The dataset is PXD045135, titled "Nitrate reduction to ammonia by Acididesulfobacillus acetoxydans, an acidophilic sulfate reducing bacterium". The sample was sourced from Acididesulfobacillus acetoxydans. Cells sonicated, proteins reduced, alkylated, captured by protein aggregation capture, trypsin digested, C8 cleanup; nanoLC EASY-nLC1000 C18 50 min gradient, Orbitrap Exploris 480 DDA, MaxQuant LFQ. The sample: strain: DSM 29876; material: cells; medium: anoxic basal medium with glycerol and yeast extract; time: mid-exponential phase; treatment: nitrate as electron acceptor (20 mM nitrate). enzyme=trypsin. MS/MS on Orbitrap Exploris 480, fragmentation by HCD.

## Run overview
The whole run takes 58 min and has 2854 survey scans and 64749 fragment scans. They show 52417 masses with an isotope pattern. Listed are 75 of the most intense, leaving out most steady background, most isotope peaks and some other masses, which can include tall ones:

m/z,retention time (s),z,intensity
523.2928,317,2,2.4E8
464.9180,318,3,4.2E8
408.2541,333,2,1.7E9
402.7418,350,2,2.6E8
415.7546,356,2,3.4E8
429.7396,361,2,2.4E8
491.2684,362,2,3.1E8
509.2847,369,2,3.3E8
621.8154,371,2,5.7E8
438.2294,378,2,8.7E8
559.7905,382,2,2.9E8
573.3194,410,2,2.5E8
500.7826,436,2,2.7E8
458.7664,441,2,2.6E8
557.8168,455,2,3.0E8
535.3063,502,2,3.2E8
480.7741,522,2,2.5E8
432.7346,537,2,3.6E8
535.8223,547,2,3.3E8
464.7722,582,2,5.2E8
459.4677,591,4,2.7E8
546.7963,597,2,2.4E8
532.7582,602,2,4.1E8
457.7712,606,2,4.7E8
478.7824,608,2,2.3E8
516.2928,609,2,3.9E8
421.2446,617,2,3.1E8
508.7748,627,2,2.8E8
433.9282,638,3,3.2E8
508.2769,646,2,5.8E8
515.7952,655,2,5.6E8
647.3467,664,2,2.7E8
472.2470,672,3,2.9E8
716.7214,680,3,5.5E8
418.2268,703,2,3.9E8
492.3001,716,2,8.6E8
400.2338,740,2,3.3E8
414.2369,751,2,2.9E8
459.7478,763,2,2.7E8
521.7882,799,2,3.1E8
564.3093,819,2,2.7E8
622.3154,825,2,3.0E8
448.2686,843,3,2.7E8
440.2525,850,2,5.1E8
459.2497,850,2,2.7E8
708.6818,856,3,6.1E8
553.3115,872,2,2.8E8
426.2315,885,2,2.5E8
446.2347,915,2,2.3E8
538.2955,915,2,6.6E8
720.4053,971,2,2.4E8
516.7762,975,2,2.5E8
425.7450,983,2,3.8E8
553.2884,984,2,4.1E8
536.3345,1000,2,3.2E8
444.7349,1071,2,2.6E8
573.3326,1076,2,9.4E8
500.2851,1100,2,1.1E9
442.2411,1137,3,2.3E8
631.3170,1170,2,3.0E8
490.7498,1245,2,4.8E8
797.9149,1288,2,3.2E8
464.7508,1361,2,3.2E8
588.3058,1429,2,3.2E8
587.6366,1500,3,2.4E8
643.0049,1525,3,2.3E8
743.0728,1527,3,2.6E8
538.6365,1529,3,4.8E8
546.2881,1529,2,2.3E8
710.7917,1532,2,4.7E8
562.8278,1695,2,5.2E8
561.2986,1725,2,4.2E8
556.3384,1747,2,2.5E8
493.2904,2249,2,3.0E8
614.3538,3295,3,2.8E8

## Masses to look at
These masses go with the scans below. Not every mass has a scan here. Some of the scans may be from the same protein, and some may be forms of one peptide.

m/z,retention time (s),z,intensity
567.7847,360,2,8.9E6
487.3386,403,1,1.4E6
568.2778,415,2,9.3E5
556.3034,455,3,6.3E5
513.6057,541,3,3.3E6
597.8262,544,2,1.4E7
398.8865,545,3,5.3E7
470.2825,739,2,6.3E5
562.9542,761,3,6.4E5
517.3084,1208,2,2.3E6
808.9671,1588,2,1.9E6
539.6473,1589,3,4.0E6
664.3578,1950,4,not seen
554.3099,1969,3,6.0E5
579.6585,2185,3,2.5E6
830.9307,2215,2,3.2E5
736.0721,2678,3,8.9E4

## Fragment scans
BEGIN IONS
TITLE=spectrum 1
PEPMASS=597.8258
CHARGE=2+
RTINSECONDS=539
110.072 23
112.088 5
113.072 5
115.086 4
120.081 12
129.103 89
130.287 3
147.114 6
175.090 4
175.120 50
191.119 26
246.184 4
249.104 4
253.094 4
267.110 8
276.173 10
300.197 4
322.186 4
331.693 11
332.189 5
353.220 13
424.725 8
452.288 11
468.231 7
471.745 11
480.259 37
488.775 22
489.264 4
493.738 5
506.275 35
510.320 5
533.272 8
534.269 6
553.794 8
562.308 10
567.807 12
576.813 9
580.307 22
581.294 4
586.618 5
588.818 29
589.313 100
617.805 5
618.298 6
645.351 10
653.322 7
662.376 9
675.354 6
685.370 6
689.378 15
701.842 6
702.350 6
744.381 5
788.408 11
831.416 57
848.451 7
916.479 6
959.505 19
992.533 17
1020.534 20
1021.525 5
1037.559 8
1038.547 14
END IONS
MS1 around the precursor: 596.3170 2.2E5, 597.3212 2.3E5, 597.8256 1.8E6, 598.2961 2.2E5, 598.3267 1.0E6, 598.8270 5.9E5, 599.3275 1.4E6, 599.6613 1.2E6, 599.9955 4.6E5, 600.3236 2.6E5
Rank 1: AFKGERPSFR 99%
Ions assigned: Imm-R-17 (112.088), Imm-F (120.081), y1 (175.120), a2 (191.119), internal FK (276.173), y2 (322.186), y5^2+ (331.693), y7^2+ (424.725), y8-17^2+ (480.259), y8^2+ (488.775), y4 (506.275), b5 (533.272), y9-17^2+ (553.794), y9^2+ (562.308), p-18^2+ (588.818), p-17^2+ (589.313), y5-17 (645.351), y5 (662.376), b6 (689.378), y7-17 (831.416), y7 (848.451), y8-17 (959.505), a9 (992.533), b9 (1020.534)

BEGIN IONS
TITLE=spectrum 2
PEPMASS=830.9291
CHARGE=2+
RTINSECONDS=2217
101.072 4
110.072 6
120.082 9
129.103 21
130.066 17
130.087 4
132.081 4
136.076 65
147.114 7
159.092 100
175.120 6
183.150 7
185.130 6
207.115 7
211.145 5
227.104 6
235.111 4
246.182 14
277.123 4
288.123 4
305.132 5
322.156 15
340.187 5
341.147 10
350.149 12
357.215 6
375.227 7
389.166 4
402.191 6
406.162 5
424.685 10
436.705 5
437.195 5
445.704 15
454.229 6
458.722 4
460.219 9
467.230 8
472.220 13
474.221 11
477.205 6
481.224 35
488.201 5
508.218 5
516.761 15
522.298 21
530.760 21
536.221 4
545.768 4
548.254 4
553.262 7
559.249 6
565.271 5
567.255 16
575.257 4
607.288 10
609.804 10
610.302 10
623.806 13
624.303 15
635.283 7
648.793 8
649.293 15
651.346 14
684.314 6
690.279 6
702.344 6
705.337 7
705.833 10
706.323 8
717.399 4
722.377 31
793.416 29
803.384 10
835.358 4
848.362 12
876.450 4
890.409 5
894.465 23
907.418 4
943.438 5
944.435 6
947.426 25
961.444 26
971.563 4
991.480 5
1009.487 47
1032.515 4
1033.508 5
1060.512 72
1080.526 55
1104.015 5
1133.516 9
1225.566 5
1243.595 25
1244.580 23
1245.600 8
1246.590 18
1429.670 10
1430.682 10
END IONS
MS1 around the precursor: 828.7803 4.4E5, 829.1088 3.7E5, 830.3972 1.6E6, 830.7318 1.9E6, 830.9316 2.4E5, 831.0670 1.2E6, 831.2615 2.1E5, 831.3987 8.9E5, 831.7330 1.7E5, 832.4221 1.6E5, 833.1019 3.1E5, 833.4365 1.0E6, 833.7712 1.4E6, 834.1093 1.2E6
Rank 1: unknown
Several fragments fit a peptide of similar m/z: IPENPHDSAVWYADTAAEFEVK/3 at m/z 830.40, with y1 (147.114), b2 (211.145), y2 (246.182), b3 (340.187), b4 (454.229), y6 (722.377), y9 (1009.487), b10 (1060.512), y10 (1080.526), b11 (1246.590), y12 (1429.670)

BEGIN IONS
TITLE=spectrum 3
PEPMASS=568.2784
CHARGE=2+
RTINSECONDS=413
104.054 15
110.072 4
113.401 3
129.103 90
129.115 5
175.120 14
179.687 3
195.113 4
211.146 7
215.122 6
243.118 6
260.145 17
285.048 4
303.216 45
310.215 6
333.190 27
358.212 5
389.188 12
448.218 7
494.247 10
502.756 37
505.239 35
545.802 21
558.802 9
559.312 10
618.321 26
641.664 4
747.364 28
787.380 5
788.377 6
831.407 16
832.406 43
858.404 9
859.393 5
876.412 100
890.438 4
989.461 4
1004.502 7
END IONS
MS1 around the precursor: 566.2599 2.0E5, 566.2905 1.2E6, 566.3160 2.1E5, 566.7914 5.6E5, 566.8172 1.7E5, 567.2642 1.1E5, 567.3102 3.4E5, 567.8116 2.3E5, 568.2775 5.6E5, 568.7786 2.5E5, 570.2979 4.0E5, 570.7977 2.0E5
Rank 1: MKEELGN[Deamidated]GTR 99%
Ions assigned: Imm-M (104.054), Imm-R (129.115), y1 (175.120), b2-17 (243.118), b2 (260.145), y3 (333.190), b3 (389.188), y4 (448.218), y9-17^2+ (494.247), y9^2+ (502.756), y5 (505.239), y6 (618.321), y7 (747.364), y8-18 (858.404), y8-17 (859.393), y8 (876.412), y9 (1004.502)

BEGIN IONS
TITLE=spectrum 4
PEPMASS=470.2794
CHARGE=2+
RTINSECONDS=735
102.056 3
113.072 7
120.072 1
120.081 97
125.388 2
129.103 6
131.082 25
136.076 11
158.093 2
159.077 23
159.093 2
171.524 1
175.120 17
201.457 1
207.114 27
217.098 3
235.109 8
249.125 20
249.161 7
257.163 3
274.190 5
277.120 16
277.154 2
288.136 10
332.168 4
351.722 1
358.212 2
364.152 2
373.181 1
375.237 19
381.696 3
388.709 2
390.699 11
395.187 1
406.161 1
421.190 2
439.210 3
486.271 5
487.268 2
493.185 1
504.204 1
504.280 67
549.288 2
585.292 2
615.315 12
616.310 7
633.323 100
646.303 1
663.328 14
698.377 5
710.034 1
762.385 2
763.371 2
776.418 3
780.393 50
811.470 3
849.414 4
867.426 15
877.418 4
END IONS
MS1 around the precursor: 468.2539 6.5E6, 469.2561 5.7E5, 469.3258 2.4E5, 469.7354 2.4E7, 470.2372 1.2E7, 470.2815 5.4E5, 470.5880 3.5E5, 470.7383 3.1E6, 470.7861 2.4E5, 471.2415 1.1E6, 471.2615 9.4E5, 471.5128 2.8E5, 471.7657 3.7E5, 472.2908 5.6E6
Rank 1: KLLSHWR 90%
Ions assigned: y1-17 (158.093), Imm-W (159.093), y1 (175.120), y4 (585.292), y5 (698.377), y6 (811.470)
Likely co-fragmented peptide: ASFEETVR/2 at m/z 469.74, with b2 (159.077), y2 (274.190), y3 (375.237), y4 (504.280), y5 (633.323), y6 (780.393), y7 (867.426)

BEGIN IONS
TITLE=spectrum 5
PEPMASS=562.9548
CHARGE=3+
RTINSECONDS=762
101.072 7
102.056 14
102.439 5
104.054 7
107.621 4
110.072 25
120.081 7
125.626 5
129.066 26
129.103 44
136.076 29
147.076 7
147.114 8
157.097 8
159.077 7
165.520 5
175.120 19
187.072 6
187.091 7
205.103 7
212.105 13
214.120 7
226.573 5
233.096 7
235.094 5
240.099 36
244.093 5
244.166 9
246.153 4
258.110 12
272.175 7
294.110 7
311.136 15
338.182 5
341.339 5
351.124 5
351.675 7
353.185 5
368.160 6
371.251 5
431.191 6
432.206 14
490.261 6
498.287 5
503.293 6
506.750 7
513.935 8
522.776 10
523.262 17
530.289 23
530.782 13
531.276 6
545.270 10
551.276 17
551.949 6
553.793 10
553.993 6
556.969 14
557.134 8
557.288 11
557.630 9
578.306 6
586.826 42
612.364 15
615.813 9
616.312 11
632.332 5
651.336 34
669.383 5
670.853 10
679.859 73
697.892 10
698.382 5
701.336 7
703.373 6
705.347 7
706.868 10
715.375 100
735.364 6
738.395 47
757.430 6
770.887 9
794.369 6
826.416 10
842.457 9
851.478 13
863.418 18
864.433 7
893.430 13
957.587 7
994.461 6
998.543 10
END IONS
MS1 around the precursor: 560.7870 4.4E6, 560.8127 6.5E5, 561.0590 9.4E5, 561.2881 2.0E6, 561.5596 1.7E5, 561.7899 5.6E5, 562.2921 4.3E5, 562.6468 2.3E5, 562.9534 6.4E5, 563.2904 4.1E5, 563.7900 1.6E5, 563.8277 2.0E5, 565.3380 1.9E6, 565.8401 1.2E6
Rank 1: EQAGELAREAEEARK 99%
Ions assigned: Imm-Q (101.072), a1 (102.056), y1-18 (129.103), y1 (147.114), b2-18 (240.099), b2 (258.110), b3-18 (311.136), b4-18 (368.160), y4 (503.293), y9^2+ (530.289), y10-17^2+ (578.306), y10^2+ (586.826), y5 (632.332), y11^2+ (651.336), y12-18^2+ (670.853), y12^2+ (679.859), y6 (703.373), y13-17^2+ (706.868), y13^2+ (715.375), y14-17^2+ (770.887)

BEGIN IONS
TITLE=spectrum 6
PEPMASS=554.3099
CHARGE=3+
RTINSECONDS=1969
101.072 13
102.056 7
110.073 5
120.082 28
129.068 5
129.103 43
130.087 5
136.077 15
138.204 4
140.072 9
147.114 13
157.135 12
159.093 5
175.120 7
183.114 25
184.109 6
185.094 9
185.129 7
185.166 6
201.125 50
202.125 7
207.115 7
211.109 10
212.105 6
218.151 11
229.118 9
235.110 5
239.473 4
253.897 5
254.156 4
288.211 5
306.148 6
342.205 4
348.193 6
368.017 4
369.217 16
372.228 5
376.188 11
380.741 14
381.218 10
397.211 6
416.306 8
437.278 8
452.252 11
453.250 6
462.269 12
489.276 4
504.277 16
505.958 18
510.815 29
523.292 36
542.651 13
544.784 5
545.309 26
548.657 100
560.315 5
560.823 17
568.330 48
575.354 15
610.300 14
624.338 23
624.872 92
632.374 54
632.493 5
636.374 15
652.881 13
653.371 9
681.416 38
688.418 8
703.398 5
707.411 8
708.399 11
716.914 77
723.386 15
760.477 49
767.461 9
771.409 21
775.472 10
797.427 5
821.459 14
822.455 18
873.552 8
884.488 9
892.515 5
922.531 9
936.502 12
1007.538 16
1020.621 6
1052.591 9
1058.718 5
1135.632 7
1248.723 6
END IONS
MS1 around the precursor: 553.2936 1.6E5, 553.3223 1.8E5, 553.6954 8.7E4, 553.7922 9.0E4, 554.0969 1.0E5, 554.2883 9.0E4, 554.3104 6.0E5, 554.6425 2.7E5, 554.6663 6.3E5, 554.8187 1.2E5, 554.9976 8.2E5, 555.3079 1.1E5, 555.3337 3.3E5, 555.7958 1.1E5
Rank 1: EVGADRIVNAIAAYAK 99%
Ions assigned: a1 (102.056), y1-18 (129.103), y1-17 (130.087), Imm-Y (136.077), y1 (147.114), a2 (201.125), b2-18 (211.109), y2 (218.151), b2 (229.118), b6-17^2+ (306.148), y3 (381.218), y4 (452.252), b10-18^2+ (504.277), y5 (523.292), b6-18 (610.300), y6 (636.374), y12^2+ (652.881), y7 (707.411), y14-17^2+ (708.399), y14^2+ (716.914), b7-18 (723.386), y8 (821.459), b8-18 (822.455), b9-18 (936.502), b10-18 (1007.538)
Likely co-fragmented peptide: QTAILDFIKSEIRK/3 at m/z 554.66, with y5 (632.374), y6 (760.477), y7 (873.552), y8 (1020.621)

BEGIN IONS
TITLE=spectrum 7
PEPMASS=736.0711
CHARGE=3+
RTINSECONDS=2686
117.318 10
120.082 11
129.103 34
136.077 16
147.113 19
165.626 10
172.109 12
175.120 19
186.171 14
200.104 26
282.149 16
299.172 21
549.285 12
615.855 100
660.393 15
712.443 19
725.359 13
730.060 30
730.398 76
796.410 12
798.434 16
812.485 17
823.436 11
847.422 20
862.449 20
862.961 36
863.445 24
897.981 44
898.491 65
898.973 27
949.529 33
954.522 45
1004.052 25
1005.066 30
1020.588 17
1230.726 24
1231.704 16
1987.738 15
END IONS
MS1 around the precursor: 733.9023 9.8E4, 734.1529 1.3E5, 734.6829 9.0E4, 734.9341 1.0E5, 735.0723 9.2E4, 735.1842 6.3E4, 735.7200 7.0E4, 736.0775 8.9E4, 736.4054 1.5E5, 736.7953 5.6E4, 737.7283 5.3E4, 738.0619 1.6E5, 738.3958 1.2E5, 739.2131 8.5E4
Rank 1: QAVLAEEIHRLVASLGEDAGK 90%
Ions assigned: y1-18 (129.103), y1 (147.113), a2 (172.109), b2 (200.104), b3-17 (282.149), b3 (299.172), p-18^3+ (730.060), p-17^3+ (730.398), y9 (847.422), y16^2+ (862.449), y17^2+ (897.981), y18^2+ (954.522), y19^2+ (1004.052)

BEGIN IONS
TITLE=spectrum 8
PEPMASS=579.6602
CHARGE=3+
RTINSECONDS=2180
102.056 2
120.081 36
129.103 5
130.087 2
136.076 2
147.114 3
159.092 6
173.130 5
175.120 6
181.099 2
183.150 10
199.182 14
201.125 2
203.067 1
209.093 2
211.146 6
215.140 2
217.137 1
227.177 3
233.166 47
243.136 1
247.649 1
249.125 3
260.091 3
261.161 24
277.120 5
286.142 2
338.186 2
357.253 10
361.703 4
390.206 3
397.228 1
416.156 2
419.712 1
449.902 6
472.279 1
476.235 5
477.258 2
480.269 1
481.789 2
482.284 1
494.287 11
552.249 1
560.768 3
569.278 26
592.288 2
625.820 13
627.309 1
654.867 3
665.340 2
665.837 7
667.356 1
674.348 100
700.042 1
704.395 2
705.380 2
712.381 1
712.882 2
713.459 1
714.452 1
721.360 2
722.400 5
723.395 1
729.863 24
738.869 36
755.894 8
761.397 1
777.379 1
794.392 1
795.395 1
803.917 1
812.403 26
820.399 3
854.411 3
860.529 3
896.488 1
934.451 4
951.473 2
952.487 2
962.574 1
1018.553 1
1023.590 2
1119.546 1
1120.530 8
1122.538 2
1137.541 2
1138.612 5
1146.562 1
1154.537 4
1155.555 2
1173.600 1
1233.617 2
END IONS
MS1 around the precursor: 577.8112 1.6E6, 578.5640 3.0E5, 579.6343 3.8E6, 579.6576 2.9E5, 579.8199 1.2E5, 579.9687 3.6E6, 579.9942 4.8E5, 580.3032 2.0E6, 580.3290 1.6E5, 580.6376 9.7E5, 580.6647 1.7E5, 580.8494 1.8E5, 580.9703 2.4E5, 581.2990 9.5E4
Rank 1: LLSDGLDYFKIDPLK 99%
Ions assigned: Imm-F (120.081), y1-18 (129.103), y1-17 (130.087), Imm-Y (136.076), y1 (147.114), a2 (199.182), b2 (227.177), y3 (357.253), y4 (472.279), y11^2+ (654.867), y12^2+ (712.381), y12^2+ isotope (712.882), y6 (713.459), y13^2+ (755.894), y14-17^2+ (803.917), y7 (860.529), y8 (1023.590), y9 (1138.612)
Likely co-fragmented peptide: LFEPIWNDLDRYR/3 at m/z 579.63, with y1 (175.120), b2 (261.161), y2 (338.186), b3 (390.206), y3 (494.287), y5 (722.400), y7 (951.473)

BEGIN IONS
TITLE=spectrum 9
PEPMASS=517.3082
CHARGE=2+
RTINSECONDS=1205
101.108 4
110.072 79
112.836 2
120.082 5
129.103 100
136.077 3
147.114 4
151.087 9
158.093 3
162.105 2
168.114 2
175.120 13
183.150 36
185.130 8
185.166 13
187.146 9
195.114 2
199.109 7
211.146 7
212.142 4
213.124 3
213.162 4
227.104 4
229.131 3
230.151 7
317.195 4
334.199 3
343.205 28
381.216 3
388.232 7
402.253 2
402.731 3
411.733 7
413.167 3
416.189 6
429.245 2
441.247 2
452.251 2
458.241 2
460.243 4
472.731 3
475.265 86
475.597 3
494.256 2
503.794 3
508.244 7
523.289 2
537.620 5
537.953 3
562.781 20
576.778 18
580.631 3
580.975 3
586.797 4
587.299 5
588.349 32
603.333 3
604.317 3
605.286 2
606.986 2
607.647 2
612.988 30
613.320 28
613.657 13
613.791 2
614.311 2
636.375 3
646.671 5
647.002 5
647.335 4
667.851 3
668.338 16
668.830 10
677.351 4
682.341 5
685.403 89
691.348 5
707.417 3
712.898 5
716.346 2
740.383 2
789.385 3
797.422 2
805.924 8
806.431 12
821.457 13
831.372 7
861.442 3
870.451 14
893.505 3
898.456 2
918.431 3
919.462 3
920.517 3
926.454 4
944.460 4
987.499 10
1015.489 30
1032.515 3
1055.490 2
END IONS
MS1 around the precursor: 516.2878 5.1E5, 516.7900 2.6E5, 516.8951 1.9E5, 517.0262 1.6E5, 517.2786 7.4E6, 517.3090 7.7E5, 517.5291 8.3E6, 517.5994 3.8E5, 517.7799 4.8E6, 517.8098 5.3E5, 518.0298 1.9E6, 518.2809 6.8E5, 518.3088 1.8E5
Against scan 6, the neutral mass is about 627.31 Da lighter. Recurring here: scan 6's y1, y3, y4, y5, y6, y7 and y8.
Rank 1: IVNAIAAYAK 90%
Ions assigned: Imm-K (101.108), y1-18 (129.103), Imm-Y (136.077), y1 (147.114), a2 (185.166), b2 (213.162), y3 (381.216), y4 (452.251), y5 (523.289), y6 (636.375), y7 (707.417), y8 (821.457), y9 (920.517)
Likely co-fragmented peptide: KTPEGEFRDIAHPISAAAR/4 at m/z 517.28, with y1 (175.120), b2 (230.151), y3 (317.195), y4 (388.232), y5 (475.265), y6 (588.349), y7 (685.403), b7 (789.385), y9 (893.505)

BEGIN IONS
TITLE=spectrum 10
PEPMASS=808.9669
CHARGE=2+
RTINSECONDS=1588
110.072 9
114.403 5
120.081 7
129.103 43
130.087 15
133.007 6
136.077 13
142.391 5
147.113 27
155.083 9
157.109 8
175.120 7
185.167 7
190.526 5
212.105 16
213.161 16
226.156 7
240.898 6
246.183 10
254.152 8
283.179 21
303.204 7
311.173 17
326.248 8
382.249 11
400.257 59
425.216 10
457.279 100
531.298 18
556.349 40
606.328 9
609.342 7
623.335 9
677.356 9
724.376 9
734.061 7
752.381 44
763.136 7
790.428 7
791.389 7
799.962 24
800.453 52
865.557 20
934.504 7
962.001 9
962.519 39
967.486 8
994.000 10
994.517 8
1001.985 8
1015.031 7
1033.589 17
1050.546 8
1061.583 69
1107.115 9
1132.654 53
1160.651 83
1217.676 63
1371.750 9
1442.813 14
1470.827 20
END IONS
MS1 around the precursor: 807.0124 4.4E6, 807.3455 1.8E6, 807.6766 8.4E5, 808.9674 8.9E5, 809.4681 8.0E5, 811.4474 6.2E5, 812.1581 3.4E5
Rank 1: RYFGVEPLVVGPGVK 99%
Ions assigned: Imm-F (120.081), y1-18 (129.103), y1-17 (130.087), Imm-Y (136.077), y1 (147.113), internal GP (155.083), internal LV-28 (185.167), internal GPG (212.105), internal LV (213.161), y2 (246.183), internal VGP (254.152), y3 (303.204), internal VGPG (311.173), y4-18 (382.249), y4 (400.257), b7^2+ (425.216), y5 (457.279), b9^2+ (531.298), y6 (556.349), b11^2+ (609.342), b5 (623.335), b6 (752.381), p-18^2+ (799.962), p-17^2+ (800.453), y9 (865.557), b8 (962.519), a9 (1033.589), b9 (1061.583), a10 (1132.654), b10 (1160.651), b11 (1217.676), b13 (1371.750), y14-18 (1442.813), b14 (1470.827)

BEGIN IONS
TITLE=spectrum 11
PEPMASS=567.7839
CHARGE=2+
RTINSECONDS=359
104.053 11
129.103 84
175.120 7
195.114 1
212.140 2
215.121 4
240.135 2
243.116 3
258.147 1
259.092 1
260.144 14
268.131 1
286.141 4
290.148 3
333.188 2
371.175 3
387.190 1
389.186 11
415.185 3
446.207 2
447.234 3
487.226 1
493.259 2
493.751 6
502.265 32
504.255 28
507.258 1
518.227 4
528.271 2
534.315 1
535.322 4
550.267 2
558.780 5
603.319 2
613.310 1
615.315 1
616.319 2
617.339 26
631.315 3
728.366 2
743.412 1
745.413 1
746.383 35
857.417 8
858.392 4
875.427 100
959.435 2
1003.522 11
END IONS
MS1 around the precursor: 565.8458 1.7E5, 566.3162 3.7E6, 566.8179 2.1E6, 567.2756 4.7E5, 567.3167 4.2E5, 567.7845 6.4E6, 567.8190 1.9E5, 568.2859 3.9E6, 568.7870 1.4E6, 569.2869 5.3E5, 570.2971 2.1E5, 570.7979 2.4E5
Against scan 3, this peptide measures about 0.99 Da lighter. The peaks in common include scan 3's b2, b3, y1 and y3. Moved by the same mass: that scan's y4 to 447.234, y5 to 504.255, y6 to 617.339, y7 to 746.383, y8 to 875.427.
Rank 1: MKEELGNGTR 99%
Ions assigned: Imm-M (104.053), y1 (175.120), internal KE-18 (240.135), b2-17 (243.116), internal KE (258.147), internal EE (259.092), b2 (260.144), y3 (333.188), b3-18 (371.175), internal KEE (387.190), b3 (389.186), y4 (447.234), y5-17 (487.226), y9-18^2+ (493.259), y9-17^2+ (493.751), y9^2+ (502.265), y5 (504.255), b4 (518.227), p-18^2+ (558.780), a5 (603.319), b5-18 (613.310), y6 (617.339), b5 (631.315), y7-18 (728.366), y7 (746.383), y8-18 (857.417), y8-17 (858.392), y8 (875.427), y9 (1003.522)

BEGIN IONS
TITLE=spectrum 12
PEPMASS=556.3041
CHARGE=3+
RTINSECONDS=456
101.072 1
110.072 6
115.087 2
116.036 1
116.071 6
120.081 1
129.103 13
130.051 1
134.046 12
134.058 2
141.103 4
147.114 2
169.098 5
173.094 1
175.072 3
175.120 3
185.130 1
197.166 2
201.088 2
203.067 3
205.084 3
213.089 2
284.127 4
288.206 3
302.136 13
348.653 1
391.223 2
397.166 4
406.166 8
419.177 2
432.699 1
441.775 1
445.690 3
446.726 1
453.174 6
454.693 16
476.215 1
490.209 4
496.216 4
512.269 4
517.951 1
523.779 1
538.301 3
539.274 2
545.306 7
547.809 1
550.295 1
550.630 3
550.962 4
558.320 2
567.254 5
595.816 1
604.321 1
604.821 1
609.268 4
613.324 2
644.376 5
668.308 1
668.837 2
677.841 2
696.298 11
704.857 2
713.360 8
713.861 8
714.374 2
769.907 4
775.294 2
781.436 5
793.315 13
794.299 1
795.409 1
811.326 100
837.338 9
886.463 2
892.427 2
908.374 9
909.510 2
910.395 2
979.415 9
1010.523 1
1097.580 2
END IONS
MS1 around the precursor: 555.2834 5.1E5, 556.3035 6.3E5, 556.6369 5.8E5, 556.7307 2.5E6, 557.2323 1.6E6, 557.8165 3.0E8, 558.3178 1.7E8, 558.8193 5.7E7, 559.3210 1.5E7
Rank 1: KLAEQSTQHVQEIR 99%
Ions assigned: Imm-Q (101.072), Imm-H (110.072), y1 (175.120), y2 (288.206), y6^2+ (391.223), b9^2+ (512.269), y4 (545.306), p-18^3+ (550.295), p-17^3+ (550.630), p-17^3+ isotope (550.962), y10-18^2+ (604.321), y10-18^2+ isotope (604.821), y10^2+ (613.324), y5 (644.376), y11-18^2+ (668.837), y11^2+ (677.841), y12-17^2+ (704.857), y12^2+ (713.360), y12^2+ isotope (713.861), y13^2+ (769.907), y6 (781.436), b8 (886.463), y7 (909.510), y8 (1010.523), y9 (1097.580)
Likely co-fragmented peptide: DSGVHAEDPAD/2 at m/z 556.73, with y1 (134.046), b2 (203.067), y2 (205.084), y3 (302.136), b5 (496.216), b6 (567.254), b7 (696.298), b8 (811.326), b9 (908.374), y9 (910.395), b10 (979.415)

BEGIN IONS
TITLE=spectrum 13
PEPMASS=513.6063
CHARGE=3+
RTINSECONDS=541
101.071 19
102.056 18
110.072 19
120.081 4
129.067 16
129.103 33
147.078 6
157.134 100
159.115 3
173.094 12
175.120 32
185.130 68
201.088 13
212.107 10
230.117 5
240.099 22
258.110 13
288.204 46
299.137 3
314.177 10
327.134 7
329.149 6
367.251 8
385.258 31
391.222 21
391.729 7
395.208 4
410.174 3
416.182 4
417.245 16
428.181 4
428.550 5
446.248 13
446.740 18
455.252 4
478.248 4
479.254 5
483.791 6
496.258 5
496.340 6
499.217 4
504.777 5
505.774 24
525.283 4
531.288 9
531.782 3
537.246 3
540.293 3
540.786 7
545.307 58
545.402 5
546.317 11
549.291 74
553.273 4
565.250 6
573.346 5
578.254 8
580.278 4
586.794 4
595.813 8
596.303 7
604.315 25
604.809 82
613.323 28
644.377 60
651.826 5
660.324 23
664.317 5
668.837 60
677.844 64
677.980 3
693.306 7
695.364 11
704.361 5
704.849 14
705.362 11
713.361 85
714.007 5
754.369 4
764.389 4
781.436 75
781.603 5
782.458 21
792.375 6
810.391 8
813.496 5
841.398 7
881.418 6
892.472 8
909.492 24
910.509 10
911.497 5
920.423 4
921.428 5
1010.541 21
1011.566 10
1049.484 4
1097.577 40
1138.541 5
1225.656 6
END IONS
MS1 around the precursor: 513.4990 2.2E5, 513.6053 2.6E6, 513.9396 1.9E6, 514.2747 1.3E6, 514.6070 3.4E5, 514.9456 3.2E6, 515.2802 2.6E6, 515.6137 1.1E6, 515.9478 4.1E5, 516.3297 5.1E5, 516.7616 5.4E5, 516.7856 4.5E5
Compared with scan 12, this peptide measures about 128.09 Da lighter. Shared peaks include that scan's y6, y6^2+, y7, y8, y9, y10^2+, y11^2+ and y12^2+.
Rank 1: LAEQSTQHVQEIR 99%
Ions assigned: Imm-Q (101.071), Imm-E (102.056), Imm-H (110.072), a2 (157.134), internal AE-28 (173.094), y1 (175.120), b2 (185.130), internal AE (201.088), internal TQ (230.117), internal EQ-18 (240.099), internal EQ (258.110), y2 (288.204), b3 (314.177), internal AEQ (329.149), y6^2+ (391.222), internal AEQS (416.182), y3 (417.245), y7-18^2+ (446.248), y7-17^2+ (446.740), y7^2+ (455.252), y8^2+ (505.774), y4 (545.307), y9^2+ (549.291), b10-17^2+ (553.273), y10-18^2+ (604.315), y10-17^2+ (604.809), y10^2+ (613.323), y5 (644.377), y11-18^2+ (668.837), y11^2+ (677.844), y12-18^2+ (704.361), y12-17^2+ (704.849), y12^2+ (713.361), y6 (781.436), y7-17 (892.472), y7 (909.492), y8 (1010.541), y9 (1097.577)

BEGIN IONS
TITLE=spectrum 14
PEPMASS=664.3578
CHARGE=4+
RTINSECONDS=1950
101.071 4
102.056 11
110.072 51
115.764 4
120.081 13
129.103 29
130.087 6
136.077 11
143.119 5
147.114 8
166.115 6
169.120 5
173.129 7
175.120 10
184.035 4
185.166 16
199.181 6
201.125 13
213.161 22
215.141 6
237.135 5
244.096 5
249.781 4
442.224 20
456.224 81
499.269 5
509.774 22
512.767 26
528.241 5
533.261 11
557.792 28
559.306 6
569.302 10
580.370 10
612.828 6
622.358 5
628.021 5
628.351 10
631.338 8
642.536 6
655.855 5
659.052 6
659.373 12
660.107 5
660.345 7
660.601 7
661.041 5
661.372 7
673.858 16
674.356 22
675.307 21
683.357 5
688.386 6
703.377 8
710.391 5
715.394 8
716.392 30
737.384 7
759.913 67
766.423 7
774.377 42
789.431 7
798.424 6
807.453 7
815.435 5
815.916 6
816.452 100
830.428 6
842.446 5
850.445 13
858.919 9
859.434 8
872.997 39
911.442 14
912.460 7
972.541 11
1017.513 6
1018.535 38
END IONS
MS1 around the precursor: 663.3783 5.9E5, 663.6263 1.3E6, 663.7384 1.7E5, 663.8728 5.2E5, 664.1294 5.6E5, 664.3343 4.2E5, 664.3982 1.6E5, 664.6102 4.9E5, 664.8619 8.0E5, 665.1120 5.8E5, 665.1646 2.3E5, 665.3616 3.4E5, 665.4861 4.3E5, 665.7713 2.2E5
Rank 1: unassigned

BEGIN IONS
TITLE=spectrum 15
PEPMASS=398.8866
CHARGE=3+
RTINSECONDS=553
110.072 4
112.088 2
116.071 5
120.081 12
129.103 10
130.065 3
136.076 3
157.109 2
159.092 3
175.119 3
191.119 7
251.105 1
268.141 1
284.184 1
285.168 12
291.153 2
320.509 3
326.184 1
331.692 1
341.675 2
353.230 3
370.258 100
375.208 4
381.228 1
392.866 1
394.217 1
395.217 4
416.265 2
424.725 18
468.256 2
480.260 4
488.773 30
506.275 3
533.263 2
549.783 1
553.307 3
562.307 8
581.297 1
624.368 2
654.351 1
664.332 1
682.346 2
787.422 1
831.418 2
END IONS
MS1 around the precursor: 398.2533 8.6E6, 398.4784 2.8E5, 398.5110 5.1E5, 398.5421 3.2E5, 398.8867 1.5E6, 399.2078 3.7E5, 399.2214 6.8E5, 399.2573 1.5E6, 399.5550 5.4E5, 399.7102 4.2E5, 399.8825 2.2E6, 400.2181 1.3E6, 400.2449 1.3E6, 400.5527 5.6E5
The same neutral mass as scan 1, in a different charge state and at about the same time. Shared peaks include scan 1's y1, y4, y5^2+, y7^2+, y8^2+ and y9^2+.
Rank 1: AFKGERPSFR 99%
Ions assigned: Imm-R-17 (112.088), Imm-F (120.081), y1-18 (157.109), y1 (175.119), a2 (191.119), y8^3+ (326.184), y5^2+ (331.692), y9^3+ (375.208), y7^2+ (424.725), y8-17^2+ (480.260), y8^2+ (488.773), y4 (506.275), y9^2+ (562.307), y7-17 (831.418)

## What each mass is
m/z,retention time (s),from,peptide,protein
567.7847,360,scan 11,MKEELGNGTR,coaX
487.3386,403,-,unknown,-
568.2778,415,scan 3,MKEELGN[Deamidated]GTR,coaX
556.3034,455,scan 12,KLAEQSTQHVQEIR,Methyl-accepting chemotaxis (MCP) signaling domain protein (A0A8S0X739)
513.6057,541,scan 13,LAEQSTQHVQEIR,Methyl-accepting chemotaxis (MCP) signaling domain protein (A0A8S0X739)
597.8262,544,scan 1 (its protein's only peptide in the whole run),AFKGERPSFR,Uncharacterized protein (A0A8S0WF46) (rests on one peptide)
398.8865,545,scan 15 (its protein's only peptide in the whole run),AFKGERPSFR,Uncharacterized protein (A0A8S0WF46) (rests on one peptide)
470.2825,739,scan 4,KLLSHWR,coaX
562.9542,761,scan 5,EQAGELAREAEEARK,Methyl-accepting chemotaxis (MCP) signaling domain protein (A0A8S0X739)
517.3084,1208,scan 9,IVNAIAAYAK,coaX
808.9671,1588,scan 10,RYFGVEPLVVGPGVK,coaX
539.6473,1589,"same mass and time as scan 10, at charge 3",RYFGVEPLVVGPGVK,coaX
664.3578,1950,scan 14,unknown,-
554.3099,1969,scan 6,EVGADRIVNAIAAYAK,coaX
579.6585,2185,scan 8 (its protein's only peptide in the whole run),LLSDGLDYFKIDPLK,DUF4160 domain-containing protein (A0A8S0WXT3) (rests on one peptide)
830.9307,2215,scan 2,unknown,-
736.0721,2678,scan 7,QAVLAEEIHRLVASLGEDAGK,Methyl-accepting chemotaxis (MCP) signaling domain protein (A0A8S0X739)

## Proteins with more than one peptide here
- Scans 3, 4, 6, 9, 10 and 11: 5 peptides of Type III pantothenate kinase (coaX, A0A8S0WLA8). These scans cover residues 21-27, 79-93, 105-120 and 207-216 of its 260 residues.
- Scans 5, 7, 12 and 13: 4 peptides of Methyl-accepting chemotaxis (MCP) signaling domain protein (DEACI_0302, A0A8S0X739). These scans cover residues 153-173, 176-190 and 274-287 of its 566 residues.